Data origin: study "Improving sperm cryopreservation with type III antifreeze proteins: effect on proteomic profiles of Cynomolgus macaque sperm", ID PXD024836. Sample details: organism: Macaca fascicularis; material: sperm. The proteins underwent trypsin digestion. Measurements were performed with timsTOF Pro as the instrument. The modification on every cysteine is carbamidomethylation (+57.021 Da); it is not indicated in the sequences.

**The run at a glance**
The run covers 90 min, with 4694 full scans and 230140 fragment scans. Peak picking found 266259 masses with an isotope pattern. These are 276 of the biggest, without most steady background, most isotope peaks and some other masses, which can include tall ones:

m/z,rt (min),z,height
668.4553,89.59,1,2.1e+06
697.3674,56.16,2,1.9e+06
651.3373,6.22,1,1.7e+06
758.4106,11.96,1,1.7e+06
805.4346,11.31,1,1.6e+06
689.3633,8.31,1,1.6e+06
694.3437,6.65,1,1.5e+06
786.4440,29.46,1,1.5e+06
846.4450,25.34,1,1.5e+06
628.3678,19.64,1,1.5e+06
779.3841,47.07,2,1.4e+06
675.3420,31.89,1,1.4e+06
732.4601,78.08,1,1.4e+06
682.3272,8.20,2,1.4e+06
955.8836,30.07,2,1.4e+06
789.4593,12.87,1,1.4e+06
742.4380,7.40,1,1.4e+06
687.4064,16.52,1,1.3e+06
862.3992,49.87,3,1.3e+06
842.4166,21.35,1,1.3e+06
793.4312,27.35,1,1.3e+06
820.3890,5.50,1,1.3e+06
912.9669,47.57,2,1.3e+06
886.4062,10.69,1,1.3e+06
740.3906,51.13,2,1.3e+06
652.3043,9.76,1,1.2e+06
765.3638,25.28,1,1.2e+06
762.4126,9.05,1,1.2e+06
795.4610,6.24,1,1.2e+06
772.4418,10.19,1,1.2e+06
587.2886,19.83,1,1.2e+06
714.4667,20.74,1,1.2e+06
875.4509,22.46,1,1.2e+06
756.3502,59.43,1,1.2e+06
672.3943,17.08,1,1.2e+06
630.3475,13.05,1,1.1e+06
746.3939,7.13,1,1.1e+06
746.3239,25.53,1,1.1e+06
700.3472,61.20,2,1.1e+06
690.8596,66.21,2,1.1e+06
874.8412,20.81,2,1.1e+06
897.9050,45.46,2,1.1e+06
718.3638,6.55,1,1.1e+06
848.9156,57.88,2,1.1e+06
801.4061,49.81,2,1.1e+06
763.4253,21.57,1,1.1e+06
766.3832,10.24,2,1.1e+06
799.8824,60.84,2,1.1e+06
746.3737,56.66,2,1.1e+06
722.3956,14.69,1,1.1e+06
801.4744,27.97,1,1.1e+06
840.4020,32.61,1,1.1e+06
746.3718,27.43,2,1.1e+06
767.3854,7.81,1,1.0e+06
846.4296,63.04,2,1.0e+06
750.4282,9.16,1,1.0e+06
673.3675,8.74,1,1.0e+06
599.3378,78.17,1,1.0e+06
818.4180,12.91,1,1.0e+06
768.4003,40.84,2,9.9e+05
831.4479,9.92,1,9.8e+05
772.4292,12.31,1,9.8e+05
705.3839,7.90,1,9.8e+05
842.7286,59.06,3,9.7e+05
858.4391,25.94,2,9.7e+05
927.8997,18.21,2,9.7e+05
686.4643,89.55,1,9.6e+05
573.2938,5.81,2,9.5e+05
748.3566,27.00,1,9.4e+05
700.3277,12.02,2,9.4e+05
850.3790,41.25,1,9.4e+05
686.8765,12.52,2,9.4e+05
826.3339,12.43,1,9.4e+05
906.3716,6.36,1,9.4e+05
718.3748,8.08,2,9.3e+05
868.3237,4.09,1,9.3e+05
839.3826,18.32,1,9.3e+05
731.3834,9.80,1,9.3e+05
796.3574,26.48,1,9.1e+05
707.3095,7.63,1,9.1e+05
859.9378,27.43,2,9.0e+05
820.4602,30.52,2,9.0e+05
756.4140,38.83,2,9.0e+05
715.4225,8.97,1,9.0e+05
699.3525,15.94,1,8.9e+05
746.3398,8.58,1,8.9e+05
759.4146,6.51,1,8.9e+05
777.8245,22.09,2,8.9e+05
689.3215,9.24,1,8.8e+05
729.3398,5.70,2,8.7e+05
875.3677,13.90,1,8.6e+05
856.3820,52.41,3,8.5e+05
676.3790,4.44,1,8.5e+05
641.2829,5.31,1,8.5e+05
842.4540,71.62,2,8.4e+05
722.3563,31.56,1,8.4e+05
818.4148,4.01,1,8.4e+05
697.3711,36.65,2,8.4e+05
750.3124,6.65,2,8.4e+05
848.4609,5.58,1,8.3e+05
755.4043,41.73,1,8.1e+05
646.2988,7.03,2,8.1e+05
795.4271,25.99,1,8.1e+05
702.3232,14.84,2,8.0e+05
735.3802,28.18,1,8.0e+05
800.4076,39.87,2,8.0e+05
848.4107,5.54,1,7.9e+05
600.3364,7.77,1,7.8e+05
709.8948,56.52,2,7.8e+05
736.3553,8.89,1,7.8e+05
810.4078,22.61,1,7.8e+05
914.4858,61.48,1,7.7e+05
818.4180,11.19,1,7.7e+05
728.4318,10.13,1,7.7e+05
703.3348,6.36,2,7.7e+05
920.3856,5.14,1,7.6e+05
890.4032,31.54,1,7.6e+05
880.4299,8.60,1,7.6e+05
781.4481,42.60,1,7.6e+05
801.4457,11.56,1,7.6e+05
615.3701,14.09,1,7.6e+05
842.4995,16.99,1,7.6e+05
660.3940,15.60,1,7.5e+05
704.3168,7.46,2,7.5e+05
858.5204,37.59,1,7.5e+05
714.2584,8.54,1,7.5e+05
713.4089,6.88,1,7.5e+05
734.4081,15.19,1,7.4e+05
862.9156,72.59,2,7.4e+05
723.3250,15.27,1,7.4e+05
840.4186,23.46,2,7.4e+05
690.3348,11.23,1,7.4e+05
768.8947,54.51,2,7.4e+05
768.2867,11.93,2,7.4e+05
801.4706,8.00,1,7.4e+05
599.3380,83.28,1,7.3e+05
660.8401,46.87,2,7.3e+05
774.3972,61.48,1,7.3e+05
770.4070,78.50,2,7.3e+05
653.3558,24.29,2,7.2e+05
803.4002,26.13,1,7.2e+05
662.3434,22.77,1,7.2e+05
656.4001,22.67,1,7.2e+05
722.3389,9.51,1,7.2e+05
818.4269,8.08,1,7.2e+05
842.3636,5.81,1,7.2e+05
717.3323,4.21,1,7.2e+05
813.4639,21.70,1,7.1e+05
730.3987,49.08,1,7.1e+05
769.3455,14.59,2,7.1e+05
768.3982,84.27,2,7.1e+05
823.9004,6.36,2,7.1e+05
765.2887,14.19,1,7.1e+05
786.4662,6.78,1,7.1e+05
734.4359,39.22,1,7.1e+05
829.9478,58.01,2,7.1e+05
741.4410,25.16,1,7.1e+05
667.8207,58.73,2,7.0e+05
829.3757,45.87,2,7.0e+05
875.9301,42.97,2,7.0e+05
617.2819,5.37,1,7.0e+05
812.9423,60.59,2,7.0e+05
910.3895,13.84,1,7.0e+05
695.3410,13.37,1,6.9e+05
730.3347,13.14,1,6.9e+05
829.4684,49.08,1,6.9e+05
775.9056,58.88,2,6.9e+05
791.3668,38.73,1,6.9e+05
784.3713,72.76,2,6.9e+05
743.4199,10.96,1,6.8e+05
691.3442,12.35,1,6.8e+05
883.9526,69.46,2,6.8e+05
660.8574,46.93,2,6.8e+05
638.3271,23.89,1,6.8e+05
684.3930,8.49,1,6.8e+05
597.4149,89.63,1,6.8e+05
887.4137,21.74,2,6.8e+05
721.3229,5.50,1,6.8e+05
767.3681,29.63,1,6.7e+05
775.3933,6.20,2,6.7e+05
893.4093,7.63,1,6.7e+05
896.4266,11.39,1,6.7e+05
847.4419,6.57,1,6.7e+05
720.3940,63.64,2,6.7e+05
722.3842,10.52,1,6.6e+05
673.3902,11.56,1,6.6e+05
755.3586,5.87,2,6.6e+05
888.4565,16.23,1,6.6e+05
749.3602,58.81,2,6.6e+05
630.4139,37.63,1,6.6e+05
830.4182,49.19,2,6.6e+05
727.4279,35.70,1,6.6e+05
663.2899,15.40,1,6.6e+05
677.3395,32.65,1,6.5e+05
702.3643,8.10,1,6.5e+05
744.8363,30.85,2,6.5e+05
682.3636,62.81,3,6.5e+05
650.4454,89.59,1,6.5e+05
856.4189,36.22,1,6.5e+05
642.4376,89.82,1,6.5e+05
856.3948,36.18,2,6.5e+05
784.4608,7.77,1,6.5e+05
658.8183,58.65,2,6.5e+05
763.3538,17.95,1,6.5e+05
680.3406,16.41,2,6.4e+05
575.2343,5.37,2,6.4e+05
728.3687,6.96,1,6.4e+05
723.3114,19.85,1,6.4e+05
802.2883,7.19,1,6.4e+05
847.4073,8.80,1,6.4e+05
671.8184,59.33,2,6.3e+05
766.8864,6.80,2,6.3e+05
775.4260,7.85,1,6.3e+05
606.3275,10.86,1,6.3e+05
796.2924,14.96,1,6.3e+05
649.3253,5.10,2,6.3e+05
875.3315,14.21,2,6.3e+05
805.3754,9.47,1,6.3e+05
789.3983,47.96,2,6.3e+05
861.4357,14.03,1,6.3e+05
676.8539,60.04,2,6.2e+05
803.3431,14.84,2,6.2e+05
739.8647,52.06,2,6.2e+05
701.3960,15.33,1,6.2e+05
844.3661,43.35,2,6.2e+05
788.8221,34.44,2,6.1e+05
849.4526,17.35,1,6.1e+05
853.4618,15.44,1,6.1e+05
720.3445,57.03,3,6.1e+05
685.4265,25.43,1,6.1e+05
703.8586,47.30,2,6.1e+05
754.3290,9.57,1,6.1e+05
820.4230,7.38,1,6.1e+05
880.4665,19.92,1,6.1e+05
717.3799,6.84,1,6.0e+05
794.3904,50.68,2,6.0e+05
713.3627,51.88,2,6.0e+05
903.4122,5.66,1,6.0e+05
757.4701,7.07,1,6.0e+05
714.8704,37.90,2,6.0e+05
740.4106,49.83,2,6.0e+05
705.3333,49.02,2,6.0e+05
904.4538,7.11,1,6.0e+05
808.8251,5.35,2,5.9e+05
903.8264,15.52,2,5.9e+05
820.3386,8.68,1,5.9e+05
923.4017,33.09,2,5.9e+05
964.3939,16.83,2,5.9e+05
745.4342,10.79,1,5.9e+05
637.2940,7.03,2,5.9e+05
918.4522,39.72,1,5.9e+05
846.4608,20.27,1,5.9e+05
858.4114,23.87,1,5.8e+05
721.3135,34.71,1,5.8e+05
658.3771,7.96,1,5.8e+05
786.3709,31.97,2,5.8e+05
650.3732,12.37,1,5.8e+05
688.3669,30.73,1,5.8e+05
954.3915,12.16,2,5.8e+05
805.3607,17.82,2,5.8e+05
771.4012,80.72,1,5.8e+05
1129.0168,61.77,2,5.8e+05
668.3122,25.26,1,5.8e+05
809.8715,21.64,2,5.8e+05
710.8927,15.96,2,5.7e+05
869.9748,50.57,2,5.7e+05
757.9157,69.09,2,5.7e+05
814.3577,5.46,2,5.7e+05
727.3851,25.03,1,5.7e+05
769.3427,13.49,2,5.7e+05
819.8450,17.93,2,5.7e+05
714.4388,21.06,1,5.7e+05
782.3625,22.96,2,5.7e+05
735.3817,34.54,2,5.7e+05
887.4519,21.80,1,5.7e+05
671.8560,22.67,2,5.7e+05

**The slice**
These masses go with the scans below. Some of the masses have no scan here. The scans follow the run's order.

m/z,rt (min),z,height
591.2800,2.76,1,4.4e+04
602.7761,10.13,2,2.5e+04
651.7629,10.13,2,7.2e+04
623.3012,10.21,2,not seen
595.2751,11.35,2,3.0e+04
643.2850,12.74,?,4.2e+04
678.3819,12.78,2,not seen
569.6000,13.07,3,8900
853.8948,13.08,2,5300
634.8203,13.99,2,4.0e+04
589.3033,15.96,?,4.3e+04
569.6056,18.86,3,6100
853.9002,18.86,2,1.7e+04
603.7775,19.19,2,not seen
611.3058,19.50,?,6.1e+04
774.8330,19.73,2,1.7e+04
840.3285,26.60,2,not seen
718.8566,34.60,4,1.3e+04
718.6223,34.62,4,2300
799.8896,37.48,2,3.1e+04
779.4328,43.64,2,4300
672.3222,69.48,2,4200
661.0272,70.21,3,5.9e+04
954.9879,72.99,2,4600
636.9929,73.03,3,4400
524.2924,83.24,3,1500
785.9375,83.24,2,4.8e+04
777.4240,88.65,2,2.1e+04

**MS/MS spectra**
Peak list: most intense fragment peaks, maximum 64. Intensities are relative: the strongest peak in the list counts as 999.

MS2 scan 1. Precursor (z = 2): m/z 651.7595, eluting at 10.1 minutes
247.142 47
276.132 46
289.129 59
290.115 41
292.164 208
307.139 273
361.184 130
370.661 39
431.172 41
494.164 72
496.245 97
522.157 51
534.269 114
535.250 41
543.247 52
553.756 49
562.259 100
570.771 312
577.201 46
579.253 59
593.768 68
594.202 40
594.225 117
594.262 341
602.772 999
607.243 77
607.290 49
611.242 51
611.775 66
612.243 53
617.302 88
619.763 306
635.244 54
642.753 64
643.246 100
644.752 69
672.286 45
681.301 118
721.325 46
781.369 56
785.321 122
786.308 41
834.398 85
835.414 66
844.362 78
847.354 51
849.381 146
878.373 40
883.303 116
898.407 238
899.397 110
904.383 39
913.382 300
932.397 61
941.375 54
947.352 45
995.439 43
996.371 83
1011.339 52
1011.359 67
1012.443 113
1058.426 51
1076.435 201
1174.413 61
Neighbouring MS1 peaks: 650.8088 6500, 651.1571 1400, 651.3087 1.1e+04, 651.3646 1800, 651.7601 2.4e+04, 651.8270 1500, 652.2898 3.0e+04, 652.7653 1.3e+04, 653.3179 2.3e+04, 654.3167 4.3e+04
Fragment ions: 289.129 y2-H2O, 290.115 y2-NH3, 292.164 b2, 307.139 y2, 361.184 b3-H3PO4, 431.172 a3, 534.269 y4, 602.772 parent-H3PO4++, 617.302 y5-CH4SO, 619.763 parent-CH4SO++, 642.753 parent-H2O++, 643.246 parent-NH3++, 681.301 y5, 785.321 b6-H3PO4, 844.362 y6, 883.303 b6, 898.407 b7-H3PO4, 913.382 y7-H3PO4, 996.371 b7, 1011.359 y7, 1058.426 b8-H3PO4, 1076.435 y8-H3PO4, 1174.413 y8
Rank 1: KYS[+79.9663]YM[+15.9949]NICK
Match confidence: firm

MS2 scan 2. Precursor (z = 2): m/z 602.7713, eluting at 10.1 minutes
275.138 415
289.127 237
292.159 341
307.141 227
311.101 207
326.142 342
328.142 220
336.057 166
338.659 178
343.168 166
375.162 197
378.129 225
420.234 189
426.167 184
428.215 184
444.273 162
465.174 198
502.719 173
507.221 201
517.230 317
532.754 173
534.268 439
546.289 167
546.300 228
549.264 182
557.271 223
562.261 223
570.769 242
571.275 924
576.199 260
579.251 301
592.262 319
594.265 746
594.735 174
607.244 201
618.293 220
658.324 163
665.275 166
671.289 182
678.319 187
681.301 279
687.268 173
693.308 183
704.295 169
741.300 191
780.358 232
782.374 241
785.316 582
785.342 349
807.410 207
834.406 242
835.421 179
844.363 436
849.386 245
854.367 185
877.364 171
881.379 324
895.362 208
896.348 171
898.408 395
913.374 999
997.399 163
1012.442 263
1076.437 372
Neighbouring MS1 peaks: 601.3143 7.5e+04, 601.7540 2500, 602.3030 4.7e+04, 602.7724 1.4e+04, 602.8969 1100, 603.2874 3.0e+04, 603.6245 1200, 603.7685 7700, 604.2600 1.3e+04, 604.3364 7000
Against scan 1, the neutral mass is about 97.98 Da lighter. Shared peaks include that scan's b2, y2, y4, y5 and y6. Shifted by that mass: that scan's b6 to 785.316, b7 to 898.408, y7 to 913.374, y8 to 1076.437.
Fragment ions: 275.138 b2-NH3, 292.159 b2, 307.141 y2, 343.168 b3-H2O, 420.234 y3, 507.221 b4-NH3, 517.230 y4-NH3, 534.268 y4, 594.265 parent-NH3++, 671.289 b5, 681.301 y5, 785.316 b6, 834.406 b7-CH4SO, 844.363 y6, 849.386 y7-CH4SO, 881.379 b7-NH3, 895.362 y7-H2O, 896.348 y7-NH3, 898.408 b7, 913.374 y7, 1012.442 y8-CH4SO, 1076.437 y8
Rank 1: KYS[-18.0106]YM[+15.9949]NICK
Match confidence: good

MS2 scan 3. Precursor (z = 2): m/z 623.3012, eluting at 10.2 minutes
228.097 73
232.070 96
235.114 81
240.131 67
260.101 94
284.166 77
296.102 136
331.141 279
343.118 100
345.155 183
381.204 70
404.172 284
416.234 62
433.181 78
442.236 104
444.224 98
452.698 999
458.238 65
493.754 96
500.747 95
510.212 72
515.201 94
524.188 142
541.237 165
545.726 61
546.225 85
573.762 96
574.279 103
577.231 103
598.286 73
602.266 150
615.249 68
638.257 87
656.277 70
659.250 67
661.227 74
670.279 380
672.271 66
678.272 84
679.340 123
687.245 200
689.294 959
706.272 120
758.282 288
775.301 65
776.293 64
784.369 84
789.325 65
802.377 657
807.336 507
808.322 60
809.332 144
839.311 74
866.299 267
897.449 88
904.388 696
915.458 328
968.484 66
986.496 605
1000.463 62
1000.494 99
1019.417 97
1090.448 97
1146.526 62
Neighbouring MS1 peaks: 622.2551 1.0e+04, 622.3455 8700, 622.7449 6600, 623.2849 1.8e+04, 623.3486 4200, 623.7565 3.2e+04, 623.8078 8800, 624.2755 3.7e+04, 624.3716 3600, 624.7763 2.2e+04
Fragment ions: 260.101 b2, 284.166 y2, 331.141 b3, 345.155 y6++, 442.236 y4, 444.224 b4, 458.238 y8++, 493.754 y9++, 541.237 b10-H2O++, 573.762 y10++, 602.266 y5, 672.271 y6-NH3, 689.294 y6, 784.369 y7-H2O, 802.377 y7, 897.449 y8-H2O, 915.458 y8, 968.484 y9-H2O, 986.496 y9, 1146.526 y10
Rank 1: VCALLSCASHK
Match confidence: firm

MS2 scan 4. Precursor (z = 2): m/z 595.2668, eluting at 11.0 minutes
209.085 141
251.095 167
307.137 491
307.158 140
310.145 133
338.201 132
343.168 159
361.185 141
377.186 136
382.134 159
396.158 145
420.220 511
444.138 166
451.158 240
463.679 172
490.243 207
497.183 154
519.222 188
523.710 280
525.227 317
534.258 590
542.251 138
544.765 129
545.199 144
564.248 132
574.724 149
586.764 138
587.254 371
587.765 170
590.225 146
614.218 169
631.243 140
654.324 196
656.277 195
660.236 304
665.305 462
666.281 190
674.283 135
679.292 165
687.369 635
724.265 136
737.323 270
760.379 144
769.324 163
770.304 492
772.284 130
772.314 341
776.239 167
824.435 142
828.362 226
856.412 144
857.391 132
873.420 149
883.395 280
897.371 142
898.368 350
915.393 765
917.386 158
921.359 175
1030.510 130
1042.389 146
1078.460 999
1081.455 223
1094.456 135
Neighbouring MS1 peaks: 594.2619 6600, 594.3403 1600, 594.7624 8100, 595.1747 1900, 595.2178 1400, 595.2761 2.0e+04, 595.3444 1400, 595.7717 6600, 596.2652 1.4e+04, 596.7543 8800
Fragment ions: nothing assigned
Rank 1: no peptide assigned

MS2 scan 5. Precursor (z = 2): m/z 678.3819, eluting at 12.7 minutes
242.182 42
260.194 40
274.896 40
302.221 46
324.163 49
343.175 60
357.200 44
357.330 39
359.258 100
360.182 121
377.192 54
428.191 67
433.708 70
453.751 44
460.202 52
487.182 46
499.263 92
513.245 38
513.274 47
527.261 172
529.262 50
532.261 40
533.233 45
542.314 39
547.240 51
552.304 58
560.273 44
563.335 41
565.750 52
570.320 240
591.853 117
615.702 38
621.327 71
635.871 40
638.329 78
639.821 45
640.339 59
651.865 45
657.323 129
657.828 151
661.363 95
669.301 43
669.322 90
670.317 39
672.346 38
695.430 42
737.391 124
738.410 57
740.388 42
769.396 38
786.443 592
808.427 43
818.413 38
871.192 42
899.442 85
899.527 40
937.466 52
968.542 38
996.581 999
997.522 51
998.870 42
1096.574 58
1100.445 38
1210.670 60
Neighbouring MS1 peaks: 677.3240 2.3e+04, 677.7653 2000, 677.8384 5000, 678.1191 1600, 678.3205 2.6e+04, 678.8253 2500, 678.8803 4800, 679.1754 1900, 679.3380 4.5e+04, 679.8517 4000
Fragment ions: 260.194 y2, 359.258 y3, 360.182 b4, 428.191 int(PACV), 499.263 b10++, 527.261 int(PACVV), 552.304 b6-H2O, 570.320 b6, 638.329 int(PIPACV), 640.339 int(PACVVL), 738.410 b8, 786.443 y7, 899.527 y8, 996.581 y9, 997.522 b10, 1096.574 b11
Rank 1: SSGKPIPACVVLK
Match confidence: firm

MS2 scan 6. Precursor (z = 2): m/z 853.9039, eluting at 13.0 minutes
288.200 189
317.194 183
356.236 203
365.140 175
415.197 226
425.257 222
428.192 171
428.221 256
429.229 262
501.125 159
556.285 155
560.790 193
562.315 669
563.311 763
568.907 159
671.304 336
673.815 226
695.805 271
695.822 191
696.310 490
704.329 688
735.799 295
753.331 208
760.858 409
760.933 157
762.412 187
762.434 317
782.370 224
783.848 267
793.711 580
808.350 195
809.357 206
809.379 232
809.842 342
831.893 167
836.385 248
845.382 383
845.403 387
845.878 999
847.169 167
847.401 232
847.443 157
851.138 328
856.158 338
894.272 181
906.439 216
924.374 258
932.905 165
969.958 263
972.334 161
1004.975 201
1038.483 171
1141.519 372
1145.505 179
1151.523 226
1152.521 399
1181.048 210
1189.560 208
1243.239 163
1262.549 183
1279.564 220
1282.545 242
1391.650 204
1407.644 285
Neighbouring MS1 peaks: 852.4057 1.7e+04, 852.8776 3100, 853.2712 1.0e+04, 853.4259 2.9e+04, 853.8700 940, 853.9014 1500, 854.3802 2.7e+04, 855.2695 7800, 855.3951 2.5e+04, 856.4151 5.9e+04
Fragment ions: 288.200 y2, 425.257 y3, 428.221 b3, 556.285 b4, 562.315 y4, 671.304 b5, 695.822 y11-NH3++, 704.329 y11++, 760.858 y12++, 762.434 y6, 845.403 parent-NH3++, 1145.505 b9, 1151.523 y9, 1262.549 y10-NH3, 1279.564 y10, 1282.545 b10, 1407.644 y11
Rank 1: WLQQDNCSLHHLR
Match confidence: firm

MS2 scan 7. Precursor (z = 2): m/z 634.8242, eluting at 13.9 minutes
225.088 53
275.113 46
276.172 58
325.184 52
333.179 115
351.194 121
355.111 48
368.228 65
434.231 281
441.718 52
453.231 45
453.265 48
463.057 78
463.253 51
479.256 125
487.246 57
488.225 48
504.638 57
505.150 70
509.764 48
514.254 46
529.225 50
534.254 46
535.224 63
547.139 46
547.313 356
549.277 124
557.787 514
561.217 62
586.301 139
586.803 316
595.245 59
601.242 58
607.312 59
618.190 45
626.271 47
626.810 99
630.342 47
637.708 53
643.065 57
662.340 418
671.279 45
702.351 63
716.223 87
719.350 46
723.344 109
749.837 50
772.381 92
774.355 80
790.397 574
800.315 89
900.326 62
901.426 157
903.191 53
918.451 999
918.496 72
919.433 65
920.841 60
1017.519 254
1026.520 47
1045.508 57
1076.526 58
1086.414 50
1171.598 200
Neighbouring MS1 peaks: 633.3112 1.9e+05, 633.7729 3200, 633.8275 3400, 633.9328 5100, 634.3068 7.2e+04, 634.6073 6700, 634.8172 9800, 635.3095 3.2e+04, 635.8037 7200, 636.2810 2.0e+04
Fragment ions: 325.184 int(PVQ), 351.194 b4, 434.231 y4, 479.256 b5, 547.313 y5, 549.277 y10-NH3++, 557.787 y10++, 586.301 y11++, 607.312 b6, 662.340 y6, 772.381 y7-H2O, 790.397 y7, 901.426 y8-NH3, 918.451 y8, 919.433 b9-NH3, 1017.519 y9, 1076.526 b11-H2O, 1171.598 y11
Rank 1: PGPVQQDLTSAR
Match confidence: firm

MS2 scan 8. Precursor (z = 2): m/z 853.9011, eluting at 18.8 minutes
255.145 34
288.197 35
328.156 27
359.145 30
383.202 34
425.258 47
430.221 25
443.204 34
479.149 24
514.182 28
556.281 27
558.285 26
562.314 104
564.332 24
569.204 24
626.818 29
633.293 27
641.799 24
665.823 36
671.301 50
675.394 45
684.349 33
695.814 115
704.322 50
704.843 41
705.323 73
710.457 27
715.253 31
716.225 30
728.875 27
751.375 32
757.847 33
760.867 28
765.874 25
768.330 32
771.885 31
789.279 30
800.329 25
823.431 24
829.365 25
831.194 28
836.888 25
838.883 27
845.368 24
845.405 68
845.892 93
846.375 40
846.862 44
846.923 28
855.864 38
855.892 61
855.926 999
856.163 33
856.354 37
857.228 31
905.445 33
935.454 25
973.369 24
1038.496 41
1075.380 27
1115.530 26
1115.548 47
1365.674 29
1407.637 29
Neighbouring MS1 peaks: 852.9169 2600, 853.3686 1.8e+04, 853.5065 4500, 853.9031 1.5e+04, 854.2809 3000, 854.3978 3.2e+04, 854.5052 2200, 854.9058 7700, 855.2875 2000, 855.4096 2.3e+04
Same precursor as scan 6, but 6 min later. Shared peaks include that scan's b4, b5, y2, y3, y4, y11, y11++ and y12++.
Fragment ions: 288.197 y2, 425.258 y3, 556.281 b4, 562.314 y4, 671.301 b5, 675.394 y5, 695.814 y11-NH3++, 704.322 y11++, 757.847 b12-H2O++, 760.867 y12++, 768.330 b6-NH3, 905.445 y7-NH3, 1407.637 y11
Rank 1: WLQQDNCSLHHLR
Match confidence: firm

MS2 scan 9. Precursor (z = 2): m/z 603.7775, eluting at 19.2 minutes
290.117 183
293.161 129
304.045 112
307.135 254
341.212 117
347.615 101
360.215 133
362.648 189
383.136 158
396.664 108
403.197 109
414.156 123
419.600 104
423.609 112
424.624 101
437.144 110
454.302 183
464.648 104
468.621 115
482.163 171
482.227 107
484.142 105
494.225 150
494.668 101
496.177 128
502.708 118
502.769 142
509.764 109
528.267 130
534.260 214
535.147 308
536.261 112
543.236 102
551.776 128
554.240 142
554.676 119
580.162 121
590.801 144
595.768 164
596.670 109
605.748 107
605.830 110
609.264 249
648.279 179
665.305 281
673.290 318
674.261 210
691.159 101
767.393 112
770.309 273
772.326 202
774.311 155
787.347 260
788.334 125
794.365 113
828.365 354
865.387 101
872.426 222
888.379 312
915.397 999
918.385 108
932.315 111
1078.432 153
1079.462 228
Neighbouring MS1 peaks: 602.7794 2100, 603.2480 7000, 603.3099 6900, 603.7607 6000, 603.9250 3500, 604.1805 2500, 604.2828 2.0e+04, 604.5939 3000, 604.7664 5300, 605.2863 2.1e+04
Relative to scan 2, this peptide measures about 2.01 Da heavier. Shared peaks include that scan's y4. Shifted by that mass: scan 2's b5 to 673.290, y7 to 915.397.
Fragment ions: 290.117 y2-NH3, 403.197 y3-NH3, 534.260 y4, 648.279 y5-NH3, 665.305 y5, 673.290 b5, 770.309 b6-NH3, 828.365 y6, 915.397 y7
Rank 1: KYSYMNICK
Match confidence: firm

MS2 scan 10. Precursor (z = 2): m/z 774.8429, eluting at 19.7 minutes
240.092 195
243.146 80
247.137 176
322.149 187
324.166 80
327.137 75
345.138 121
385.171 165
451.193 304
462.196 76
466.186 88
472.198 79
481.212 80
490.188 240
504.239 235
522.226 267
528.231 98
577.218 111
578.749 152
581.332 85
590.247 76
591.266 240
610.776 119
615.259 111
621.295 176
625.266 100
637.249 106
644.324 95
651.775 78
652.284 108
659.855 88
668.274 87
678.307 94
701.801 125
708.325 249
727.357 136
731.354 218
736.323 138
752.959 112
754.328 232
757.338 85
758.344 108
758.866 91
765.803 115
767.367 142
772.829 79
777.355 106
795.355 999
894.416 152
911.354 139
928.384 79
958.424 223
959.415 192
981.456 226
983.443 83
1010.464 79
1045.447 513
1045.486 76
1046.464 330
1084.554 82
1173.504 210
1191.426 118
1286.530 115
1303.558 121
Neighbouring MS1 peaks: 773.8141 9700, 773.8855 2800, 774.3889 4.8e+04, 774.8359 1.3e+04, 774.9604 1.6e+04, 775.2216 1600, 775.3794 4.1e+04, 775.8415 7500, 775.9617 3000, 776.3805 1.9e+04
Fragment ions: 247.137 b2, 322.149 y2, 345.138 int(EQS), 451.193 y3, 466.186 int(QSYS), 504.239 b4, 522.226 y4, 578.749 y10-NH3++, 591.266 b5, 621.295 y5, 644.324 y6-CH4SO, 651.775 y11++, 708.325 y6, 731.354 y7-CH4SO, 736.323 b6-H2O, 754.328 b6, 795.355 y7, 894.416 y8-CH4SO, 928.384 b8, 958.424 y8, 981.456 y9-CH4SO, 1045.447 y9, 1173.504 y10
Rank 1: FVEQSYSSVAEM[+15.9949]R
Match confidence: firm

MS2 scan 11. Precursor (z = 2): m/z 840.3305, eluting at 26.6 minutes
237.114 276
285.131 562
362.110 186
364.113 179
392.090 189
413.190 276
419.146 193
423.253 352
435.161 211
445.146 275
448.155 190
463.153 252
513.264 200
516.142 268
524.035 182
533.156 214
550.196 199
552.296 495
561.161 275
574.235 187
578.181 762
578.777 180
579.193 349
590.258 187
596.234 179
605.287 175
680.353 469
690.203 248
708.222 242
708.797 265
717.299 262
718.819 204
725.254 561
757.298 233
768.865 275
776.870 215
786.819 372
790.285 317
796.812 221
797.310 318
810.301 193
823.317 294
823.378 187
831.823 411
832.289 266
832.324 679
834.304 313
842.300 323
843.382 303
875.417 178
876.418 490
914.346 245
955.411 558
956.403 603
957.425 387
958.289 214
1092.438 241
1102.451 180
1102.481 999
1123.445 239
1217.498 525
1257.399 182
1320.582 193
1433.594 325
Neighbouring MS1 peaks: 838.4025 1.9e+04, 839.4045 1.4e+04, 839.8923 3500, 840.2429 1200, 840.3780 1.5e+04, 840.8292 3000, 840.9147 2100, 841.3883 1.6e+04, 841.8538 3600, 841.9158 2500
Fragment ions: 362.110 b3, 423.253 y3, 435.161 a4, 445.146 b4-H2O, 463.153 b4, 552.296 y4, 561.161 b5-NH3, 578.181 b5, 680.353 y5, 708.222 b6-NH3, 725.254 b6, 796.812 y12++, 797.310 y12++ isotope, 831.823 parent-NH3++, 832.324 parent-NH3++ isotope, 955.411 y7, 1102.481 y8, 1217.498 y9, 1257.399 b10
Rank 1: SCNTDFDCQEYLK
Match confidence: firm

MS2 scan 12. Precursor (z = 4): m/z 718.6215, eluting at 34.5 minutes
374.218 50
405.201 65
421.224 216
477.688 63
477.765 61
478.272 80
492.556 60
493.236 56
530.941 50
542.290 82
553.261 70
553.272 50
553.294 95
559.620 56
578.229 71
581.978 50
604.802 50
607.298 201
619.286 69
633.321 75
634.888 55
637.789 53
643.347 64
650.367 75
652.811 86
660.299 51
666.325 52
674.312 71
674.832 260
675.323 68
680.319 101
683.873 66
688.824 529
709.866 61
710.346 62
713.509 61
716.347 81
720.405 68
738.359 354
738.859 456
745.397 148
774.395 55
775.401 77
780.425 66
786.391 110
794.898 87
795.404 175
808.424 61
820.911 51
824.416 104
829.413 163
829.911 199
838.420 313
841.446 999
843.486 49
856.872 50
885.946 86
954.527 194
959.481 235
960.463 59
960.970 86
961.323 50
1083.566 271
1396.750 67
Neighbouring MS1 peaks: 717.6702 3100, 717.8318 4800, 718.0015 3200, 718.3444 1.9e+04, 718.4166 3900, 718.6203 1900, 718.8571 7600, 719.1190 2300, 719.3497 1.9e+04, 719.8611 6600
Fragment ions: 405.201 b12+++, 421.224 y7++, 477.765 y8++, 542.290 y9++, 607.298 b12++, 643.347 y5, 680.319 b13-NH3++, 688.824 b13++, 738.359 b14++, 738.859 b14++ isotope, 774.395 b8, 786.391 b15-NH3++, 794.898 b15++, 824.416 y7-NH3, 829.413 b16-H2O++, 829.911 b16-NH3++, 838.420 b16++, 841.446 y7, 885.946 b17-H2O++, 954.527 y8, 959.481 b18++, 1083.566 y9, 1396.750 y12
Rank 1: RGTLSTTGHSTNYVLSIELPTDRPQK
Match confidence: good

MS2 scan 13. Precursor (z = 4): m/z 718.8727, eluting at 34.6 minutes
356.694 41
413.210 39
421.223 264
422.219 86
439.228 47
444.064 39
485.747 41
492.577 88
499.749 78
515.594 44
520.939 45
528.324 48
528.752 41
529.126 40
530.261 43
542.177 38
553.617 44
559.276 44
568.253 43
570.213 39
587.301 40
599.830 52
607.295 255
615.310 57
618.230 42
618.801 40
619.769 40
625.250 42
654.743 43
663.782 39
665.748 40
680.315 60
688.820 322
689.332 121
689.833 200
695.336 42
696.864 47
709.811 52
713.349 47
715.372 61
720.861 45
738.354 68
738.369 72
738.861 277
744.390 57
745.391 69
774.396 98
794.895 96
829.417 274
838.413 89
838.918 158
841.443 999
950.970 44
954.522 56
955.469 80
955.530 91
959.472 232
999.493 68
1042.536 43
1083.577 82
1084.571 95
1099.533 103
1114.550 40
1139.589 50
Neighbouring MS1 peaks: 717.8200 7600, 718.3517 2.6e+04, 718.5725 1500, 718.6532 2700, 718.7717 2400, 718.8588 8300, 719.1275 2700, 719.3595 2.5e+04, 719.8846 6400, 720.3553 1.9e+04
Fragment ions: 421.223 y7++, 492.577 b14+++, 499.749 b10++, 528.324 y4, 530.261 b15+++, 559.276 b16+++, 607.295 b12++, 680.315 b13-NH3++, 688.820 b13++, 695.336 int(PTDRPQ), 738.354 b14++, 738.861 b14++ isotope, 744.390 y6, 745.391 y6 isotope, 774.396 b8, 794.895 b15++, 829.417 b16-H2O++, 838.413 b16++, 838.918 b16++ isotope, 841.443 y7, 950.970 b18-NH3++, 954.522 y8, 955.530 y8 isotope, 959.472 b18++, 1083.577 y9, 1084.571 y9 isotope, 1099.533 b11
Rank 1: RGTLSTTGHSTNYVLSIELPTDRPQK selected as M+1
Match confidence: firm

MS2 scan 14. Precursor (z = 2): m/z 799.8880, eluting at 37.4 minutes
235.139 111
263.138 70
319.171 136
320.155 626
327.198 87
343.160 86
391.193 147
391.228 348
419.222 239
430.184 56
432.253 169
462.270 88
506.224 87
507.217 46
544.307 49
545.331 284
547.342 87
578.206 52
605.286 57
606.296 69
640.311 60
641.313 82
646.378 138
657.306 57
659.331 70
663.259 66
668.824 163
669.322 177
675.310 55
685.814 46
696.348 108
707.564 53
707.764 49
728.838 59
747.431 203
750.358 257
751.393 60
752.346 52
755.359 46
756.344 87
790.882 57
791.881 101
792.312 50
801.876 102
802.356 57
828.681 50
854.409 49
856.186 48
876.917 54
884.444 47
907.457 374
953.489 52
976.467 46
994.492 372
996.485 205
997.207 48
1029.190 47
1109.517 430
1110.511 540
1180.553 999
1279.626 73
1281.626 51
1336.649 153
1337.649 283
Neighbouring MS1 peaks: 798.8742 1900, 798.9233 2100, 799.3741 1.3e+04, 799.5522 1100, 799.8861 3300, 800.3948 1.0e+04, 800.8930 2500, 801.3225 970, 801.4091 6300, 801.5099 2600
Fragment ions: 235.139 a2, 263.138 b2, 319.171 y3, 320.155 b3, 343.160 int(GVAD), 391.193 int(YGVA), 391.228 a4, 419.222 b4, 432.253 y4, 545.331 y5, 605.286 b6, 640.311 y12++, 646.378 y6, 668.824 y13++, 669.322 y13++ isotope, 747.431 y7, 750.358 y14++, 790.882 parent-H2O++, 907.457 y8, 976.467 y9-H2O, 994.492 y9, 1109.517 y10, 1110.511 y10 isotope, 1180.553 y11, 1279.626 y12, 1336.649 y13
Rank 1: VYGVADSCTTLLSGR
Match confidence: firm

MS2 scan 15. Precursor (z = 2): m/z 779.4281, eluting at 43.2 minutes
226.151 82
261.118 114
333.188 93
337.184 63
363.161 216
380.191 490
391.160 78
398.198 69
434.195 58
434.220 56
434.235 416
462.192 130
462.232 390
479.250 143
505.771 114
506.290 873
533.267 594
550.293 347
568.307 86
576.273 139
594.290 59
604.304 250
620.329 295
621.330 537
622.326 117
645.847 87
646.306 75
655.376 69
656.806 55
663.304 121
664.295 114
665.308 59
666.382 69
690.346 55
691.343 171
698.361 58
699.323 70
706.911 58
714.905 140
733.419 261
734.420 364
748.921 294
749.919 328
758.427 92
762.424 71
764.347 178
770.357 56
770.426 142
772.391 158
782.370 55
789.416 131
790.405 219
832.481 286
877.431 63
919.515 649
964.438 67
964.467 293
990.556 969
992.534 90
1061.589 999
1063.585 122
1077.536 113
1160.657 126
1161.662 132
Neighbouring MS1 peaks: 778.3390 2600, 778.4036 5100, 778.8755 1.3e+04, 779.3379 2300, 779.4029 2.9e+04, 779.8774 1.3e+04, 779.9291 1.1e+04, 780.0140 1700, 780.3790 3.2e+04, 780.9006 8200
Fragment ions: nothing assigned
Rank 1: unknown

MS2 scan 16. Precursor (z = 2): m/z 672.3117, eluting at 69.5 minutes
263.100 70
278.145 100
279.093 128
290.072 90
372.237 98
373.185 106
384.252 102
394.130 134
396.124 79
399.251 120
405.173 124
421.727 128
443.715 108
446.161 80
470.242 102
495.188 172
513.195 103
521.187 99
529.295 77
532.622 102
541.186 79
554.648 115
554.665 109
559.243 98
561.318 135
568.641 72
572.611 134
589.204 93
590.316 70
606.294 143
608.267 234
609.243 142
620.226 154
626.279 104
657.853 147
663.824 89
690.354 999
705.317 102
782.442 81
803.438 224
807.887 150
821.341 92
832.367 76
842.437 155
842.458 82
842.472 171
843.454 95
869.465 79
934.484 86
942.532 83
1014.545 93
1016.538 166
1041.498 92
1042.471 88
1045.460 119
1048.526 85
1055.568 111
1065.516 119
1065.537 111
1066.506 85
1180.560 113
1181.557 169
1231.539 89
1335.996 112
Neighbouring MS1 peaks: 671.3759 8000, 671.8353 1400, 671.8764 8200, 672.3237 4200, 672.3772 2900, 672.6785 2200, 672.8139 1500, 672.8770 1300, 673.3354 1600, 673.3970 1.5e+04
Fragment ions: 279.093 b2, 384.252 y3-NH3, 394.130 b3, 513.195 a4, 541.186 b4, 561.318 y4, 690.354 y5, 803.438 y6, 1048.526 y8-NH3, 1065.537 y8, 1180.560 y9
Rank 1: YDDFIECLLR
Match confidence: firm

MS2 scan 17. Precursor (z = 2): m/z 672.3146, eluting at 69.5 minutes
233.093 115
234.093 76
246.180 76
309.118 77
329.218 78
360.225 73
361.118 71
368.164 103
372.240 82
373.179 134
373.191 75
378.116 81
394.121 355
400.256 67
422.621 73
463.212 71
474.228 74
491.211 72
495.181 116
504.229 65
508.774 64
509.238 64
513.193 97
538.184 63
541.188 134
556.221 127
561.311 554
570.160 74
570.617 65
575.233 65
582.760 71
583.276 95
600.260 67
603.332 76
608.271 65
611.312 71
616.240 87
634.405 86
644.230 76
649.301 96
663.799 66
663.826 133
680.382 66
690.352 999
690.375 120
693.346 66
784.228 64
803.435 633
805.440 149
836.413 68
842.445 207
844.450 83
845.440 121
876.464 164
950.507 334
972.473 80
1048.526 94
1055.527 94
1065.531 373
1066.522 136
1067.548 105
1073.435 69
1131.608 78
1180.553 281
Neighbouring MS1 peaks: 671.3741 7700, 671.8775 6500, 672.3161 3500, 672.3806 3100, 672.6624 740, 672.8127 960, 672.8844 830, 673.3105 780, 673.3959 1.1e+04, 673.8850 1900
Same precursor as scan 16 and at about the same time. The peaks in common include that scan's b3, b4, y4, y5, y6, y8 and y9.
Fragment ions: 394.121 b3, 491.211 int(DDFI), 513.193 a4, 541.188 b4, 561.311 y4, 663.799 parent-NH3++, 690.352 y5, 803.435 y6, 950.507 y7, 1065.531 y8, 1180.553 y9
Rank 1: YDDFIECLLR
Match confidence: firm

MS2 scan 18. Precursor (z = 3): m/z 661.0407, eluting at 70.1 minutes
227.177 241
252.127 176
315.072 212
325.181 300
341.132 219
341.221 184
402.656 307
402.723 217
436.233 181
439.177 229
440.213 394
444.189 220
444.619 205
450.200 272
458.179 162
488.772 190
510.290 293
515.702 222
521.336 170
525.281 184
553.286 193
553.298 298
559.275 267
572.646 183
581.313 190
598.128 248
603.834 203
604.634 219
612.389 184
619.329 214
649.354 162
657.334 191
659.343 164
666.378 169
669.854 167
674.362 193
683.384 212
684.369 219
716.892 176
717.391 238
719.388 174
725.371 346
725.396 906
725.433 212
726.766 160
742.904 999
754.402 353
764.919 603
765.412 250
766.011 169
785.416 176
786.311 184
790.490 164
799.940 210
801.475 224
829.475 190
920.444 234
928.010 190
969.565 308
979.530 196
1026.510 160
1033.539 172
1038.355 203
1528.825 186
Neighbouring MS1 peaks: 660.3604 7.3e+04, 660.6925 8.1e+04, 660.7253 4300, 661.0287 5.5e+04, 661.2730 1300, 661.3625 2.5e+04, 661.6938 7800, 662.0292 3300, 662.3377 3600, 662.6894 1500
Fragment ions: nothing assigned
Rank 1: no reliable match

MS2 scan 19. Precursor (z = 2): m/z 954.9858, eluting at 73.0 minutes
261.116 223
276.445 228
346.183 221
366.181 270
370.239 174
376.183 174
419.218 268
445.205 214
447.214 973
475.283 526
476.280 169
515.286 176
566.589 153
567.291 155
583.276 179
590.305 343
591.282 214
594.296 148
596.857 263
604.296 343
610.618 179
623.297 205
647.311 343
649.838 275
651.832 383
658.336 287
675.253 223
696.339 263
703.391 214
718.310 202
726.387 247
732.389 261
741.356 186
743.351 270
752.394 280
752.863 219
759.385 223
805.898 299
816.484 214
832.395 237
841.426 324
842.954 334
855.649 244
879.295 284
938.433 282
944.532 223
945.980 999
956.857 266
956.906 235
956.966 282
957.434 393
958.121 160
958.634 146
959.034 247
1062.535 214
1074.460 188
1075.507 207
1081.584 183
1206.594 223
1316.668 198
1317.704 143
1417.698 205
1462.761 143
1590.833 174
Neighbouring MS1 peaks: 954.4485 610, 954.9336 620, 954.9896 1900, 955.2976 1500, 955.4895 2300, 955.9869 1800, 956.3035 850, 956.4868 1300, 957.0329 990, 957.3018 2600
Fragment ions: 370.239 y3-H2O, 376.183 b3, 447.214 b4, 475.283 y4, 590.305 y5, 594.296 b5, 649.838 y11-NH3++, 651.832 b11-NH3++, 658.336 y11++, 703.391 y6, 741.356 b6, 752.863 b13-NH3++, 816.484 y7, 944.532 y8, 945.980 parent-H2O++, 1075.507 b9-H2O, 1081.584 y9, 1206.594 b10, 1417.698 b12-NH3, 1462.761 y12
Rank 1: EVFAFFSHQLLDSLQK
Match confidence: firm

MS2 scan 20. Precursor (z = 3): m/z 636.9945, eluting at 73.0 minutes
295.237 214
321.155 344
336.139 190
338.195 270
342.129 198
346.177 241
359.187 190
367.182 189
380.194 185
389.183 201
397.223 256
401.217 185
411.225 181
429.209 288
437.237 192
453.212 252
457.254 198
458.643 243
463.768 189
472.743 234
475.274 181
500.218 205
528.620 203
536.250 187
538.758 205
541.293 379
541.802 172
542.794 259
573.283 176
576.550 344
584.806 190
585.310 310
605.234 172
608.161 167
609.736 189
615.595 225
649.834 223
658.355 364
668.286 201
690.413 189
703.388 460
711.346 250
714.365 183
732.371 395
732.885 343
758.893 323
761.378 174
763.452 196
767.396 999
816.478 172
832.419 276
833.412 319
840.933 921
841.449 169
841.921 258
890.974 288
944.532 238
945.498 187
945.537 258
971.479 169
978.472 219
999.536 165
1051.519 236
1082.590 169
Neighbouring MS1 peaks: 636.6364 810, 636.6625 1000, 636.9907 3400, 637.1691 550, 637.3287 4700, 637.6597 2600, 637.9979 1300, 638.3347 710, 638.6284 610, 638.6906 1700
Same neutral mass as scan 19, at another charge and at about the same time. Recurring here: scan 19's y4, y6, y7 and y8.
Fragment ions: 429.209 b4-H2O, 453.212 int(AFFS), 463.768 y8-H2O++, 475.274 y4, 500.218 int(FSHQ), 541.293 y9++, 573.283 y5-NH3, 584.806 y10++, 649.834 y11-NH3++, 658.355 y11++, 703.388 y6, 758.893 y13-NH3++, 761.378 b13++, 767.396 y13++, 816.478 y7, 832.419 y14-NH3++, 840.933 y14++, 944.532 y8, 945.537 y8 isotope
Rank 1: EVFAFFSHQLLDSLQK
Match confidence: firm

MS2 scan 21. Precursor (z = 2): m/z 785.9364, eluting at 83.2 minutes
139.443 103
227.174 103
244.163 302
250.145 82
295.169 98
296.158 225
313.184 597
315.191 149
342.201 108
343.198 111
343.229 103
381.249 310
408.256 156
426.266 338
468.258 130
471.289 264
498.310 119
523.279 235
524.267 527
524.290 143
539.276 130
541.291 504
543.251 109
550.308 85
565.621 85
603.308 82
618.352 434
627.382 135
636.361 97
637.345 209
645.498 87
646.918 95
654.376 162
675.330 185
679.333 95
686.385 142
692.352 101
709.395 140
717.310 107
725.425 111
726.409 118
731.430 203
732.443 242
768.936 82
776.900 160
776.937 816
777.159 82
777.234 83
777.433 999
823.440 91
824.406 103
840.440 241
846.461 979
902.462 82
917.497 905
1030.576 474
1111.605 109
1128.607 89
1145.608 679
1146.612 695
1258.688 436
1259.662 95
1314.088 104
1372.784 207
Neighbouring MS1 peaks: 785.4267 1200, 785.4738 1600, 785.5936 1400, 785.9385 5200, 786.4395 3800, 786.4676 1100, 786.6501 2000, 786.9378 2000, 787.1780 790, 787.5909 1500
Fragment ions: 227.174 int(LL), 244.163 y2, 295.169 b3-H2O, 296.158 b3-NH3, 313.184 b3, 342.201 int(LLD), 343.229 y3, 408.256 b4-H2O, 426.266 b4, 471.289 y4, 523.279 b5-H2O, 524.267 b5-NH3, 541.291 b5, 618.352 y5, 636.361 b6-H2O, 637.345 b6-NH3, 654.376 b6, 686.385 y12++, 731.430 y6, 776.937 parent-H2O++, 777.433 parent-H2O++ isotope, 840.440 b8, 846.461 y7, 917.497 y8, 1030.576 y9, 1145.608 y10, 1146.612 y10 isotope, 1258.688 y11
Rank 1: QALLDLADLFQVPK
Match confidence: firm

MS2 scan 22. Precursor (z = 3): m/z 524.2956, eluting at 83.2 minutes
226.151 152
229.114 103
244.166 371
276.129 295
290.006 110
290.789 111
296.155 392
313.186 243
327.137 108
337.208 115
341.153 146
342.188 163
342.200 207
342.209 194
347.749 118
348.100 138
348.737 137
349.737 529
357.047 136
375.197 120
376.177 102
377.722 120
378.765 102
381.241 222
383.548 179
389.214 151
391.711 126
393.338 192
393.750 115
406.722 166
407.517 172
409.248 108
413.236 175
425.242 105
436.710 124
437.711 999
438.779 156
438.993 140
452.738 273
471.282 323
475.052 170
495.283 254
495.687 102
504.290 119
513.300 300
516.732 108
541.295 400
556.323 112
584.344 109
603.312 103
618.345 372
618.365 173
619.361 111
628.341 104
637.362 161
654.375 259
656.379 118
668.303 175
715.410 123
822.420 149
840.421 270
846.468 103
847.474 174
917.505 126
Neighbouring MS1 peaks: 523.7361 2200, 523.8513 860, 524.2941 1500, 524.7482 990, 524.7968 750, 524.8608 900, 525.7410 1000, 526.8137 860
Same neutral mass as scan 21, in a different charge state and at about the same time. Recurring here: scan 21's b3, b5, b6, y2, y7 and y8.
Fragment ions: 244.166 y2, 313.186 b3, 342.200 int(LLD), 389.214 int(LFQ), 413.236 int(ALLD), 513.300 a5, 541.295 b5, 654.375 b6, 846.468 y7, 917.505 y8
Rank 1: QALLDLADLFQVPK
Match confidence: good

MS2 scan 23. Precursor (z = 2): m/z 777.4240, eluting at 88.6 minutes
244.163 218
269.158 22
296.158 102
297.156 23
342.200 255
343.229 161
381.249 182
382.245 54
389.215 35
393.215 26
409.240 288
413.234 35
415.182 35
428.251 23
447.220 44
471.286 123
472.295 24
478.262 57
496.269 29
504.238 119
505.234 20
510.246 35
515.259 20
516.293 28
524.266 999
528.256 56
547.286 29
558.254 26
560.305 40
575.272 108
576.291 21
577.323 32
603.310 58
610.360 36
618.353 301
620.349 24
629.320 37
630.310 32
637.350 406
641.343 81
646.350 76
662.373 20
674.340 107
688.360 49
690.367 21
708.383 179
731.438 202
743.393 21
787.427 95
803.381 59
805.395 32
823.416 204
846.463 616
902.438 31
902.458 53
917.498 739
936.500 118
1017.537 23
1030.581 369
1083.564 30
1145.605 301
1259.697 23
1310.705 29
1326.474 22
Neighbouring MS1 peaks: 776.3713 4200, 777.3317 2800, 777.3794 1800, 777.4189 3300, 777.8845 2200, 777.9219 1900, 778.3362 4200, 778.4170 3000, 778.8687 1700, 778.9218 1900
Relative to scan 21, the neutral mass is about 17.02 Da lighter. Recurring here: that scan's y3, y4, y5, y6, y7, y8, y9 and y10. Shifted by that mass: scan 21's b3 to 296.158, b4 to 409.240, b5 to 524.266, b6 to 637.350, b8 to 823.416.
Fragment ions: 244.163 y2, 296.158 b3, 342.200 int(LLD), 343.229 y3, 381.249 a4, 389.215 int(LFQ), 409.240 b4, 413.234 int(ALLD), 447.220 int(ADLF), 471.286 y4, 496.269 a5, 504.238 int(DLFQ), 524.266 b5, 618.353 y5, 637.350 b6, 690.367 b7-H2O, 708.383 b7, 731.438 y6, 805.395 b8-H2O, 823.416 b8, 846.463 y7, 917.498 y8, 936.500 b9, 1030.581 y9, 1083.564 b10, 1145.605 y10
Rank 1: [-17.0265]-QALLDLADLFQVPK
Match confidence: firm

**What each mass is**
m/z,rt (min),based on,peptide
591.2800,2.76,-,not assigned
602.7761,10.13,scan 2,KYS[-18.0106]YM[+15.9949]NICK
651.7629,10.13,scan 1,KYS[+79.9663]YM[+15.9949]NICK
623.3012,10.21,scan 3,VCALLSCASHK
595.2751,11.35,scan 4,not assigned
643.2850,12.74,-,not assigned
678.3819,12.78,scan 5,SSGKPIPACVVLK
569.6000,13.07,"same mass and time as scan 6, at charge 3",WLQQDNCSLHHLR
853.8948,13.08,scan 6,WLQQDNCSLHHLR
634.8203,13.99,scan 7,PGPVQQDLTSAR
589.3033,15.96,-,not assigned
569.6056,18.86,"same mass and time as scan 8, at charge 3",WLQQDNCSLHHLR
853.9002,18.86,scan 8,WLQQDNCSLHHLR
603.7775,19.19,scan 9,KYSYMNICK
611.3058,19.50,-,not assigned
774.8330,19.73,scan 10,FVEQSYSSVAEM[+15.9949]R
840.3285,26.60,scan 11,SCNTDFDCQEYLK
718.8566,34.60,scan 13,RGTLSTTGHSTNYVLSIELPTDRPQK selected as M+1
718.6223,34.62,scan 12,RGTLSTTGHSTNYVLSIELPTDRPQK
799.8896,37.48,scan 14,VYGVADSCTTLLSGR
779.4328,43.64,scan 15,not assigned
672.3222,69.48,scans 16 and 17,YDDFIECLLR
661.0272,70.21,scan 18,not assigned
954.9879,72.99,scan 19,EVFAFFSHQLLDSLQK
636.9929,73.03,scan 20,EVFAFFSHQLLDSLQK
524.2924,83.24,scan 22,QALLDLADLFQVPK
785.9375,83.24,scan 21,QALLDLADLFQVPK
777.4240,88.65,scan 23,[-17.0265]-QALLDLADLFQVPK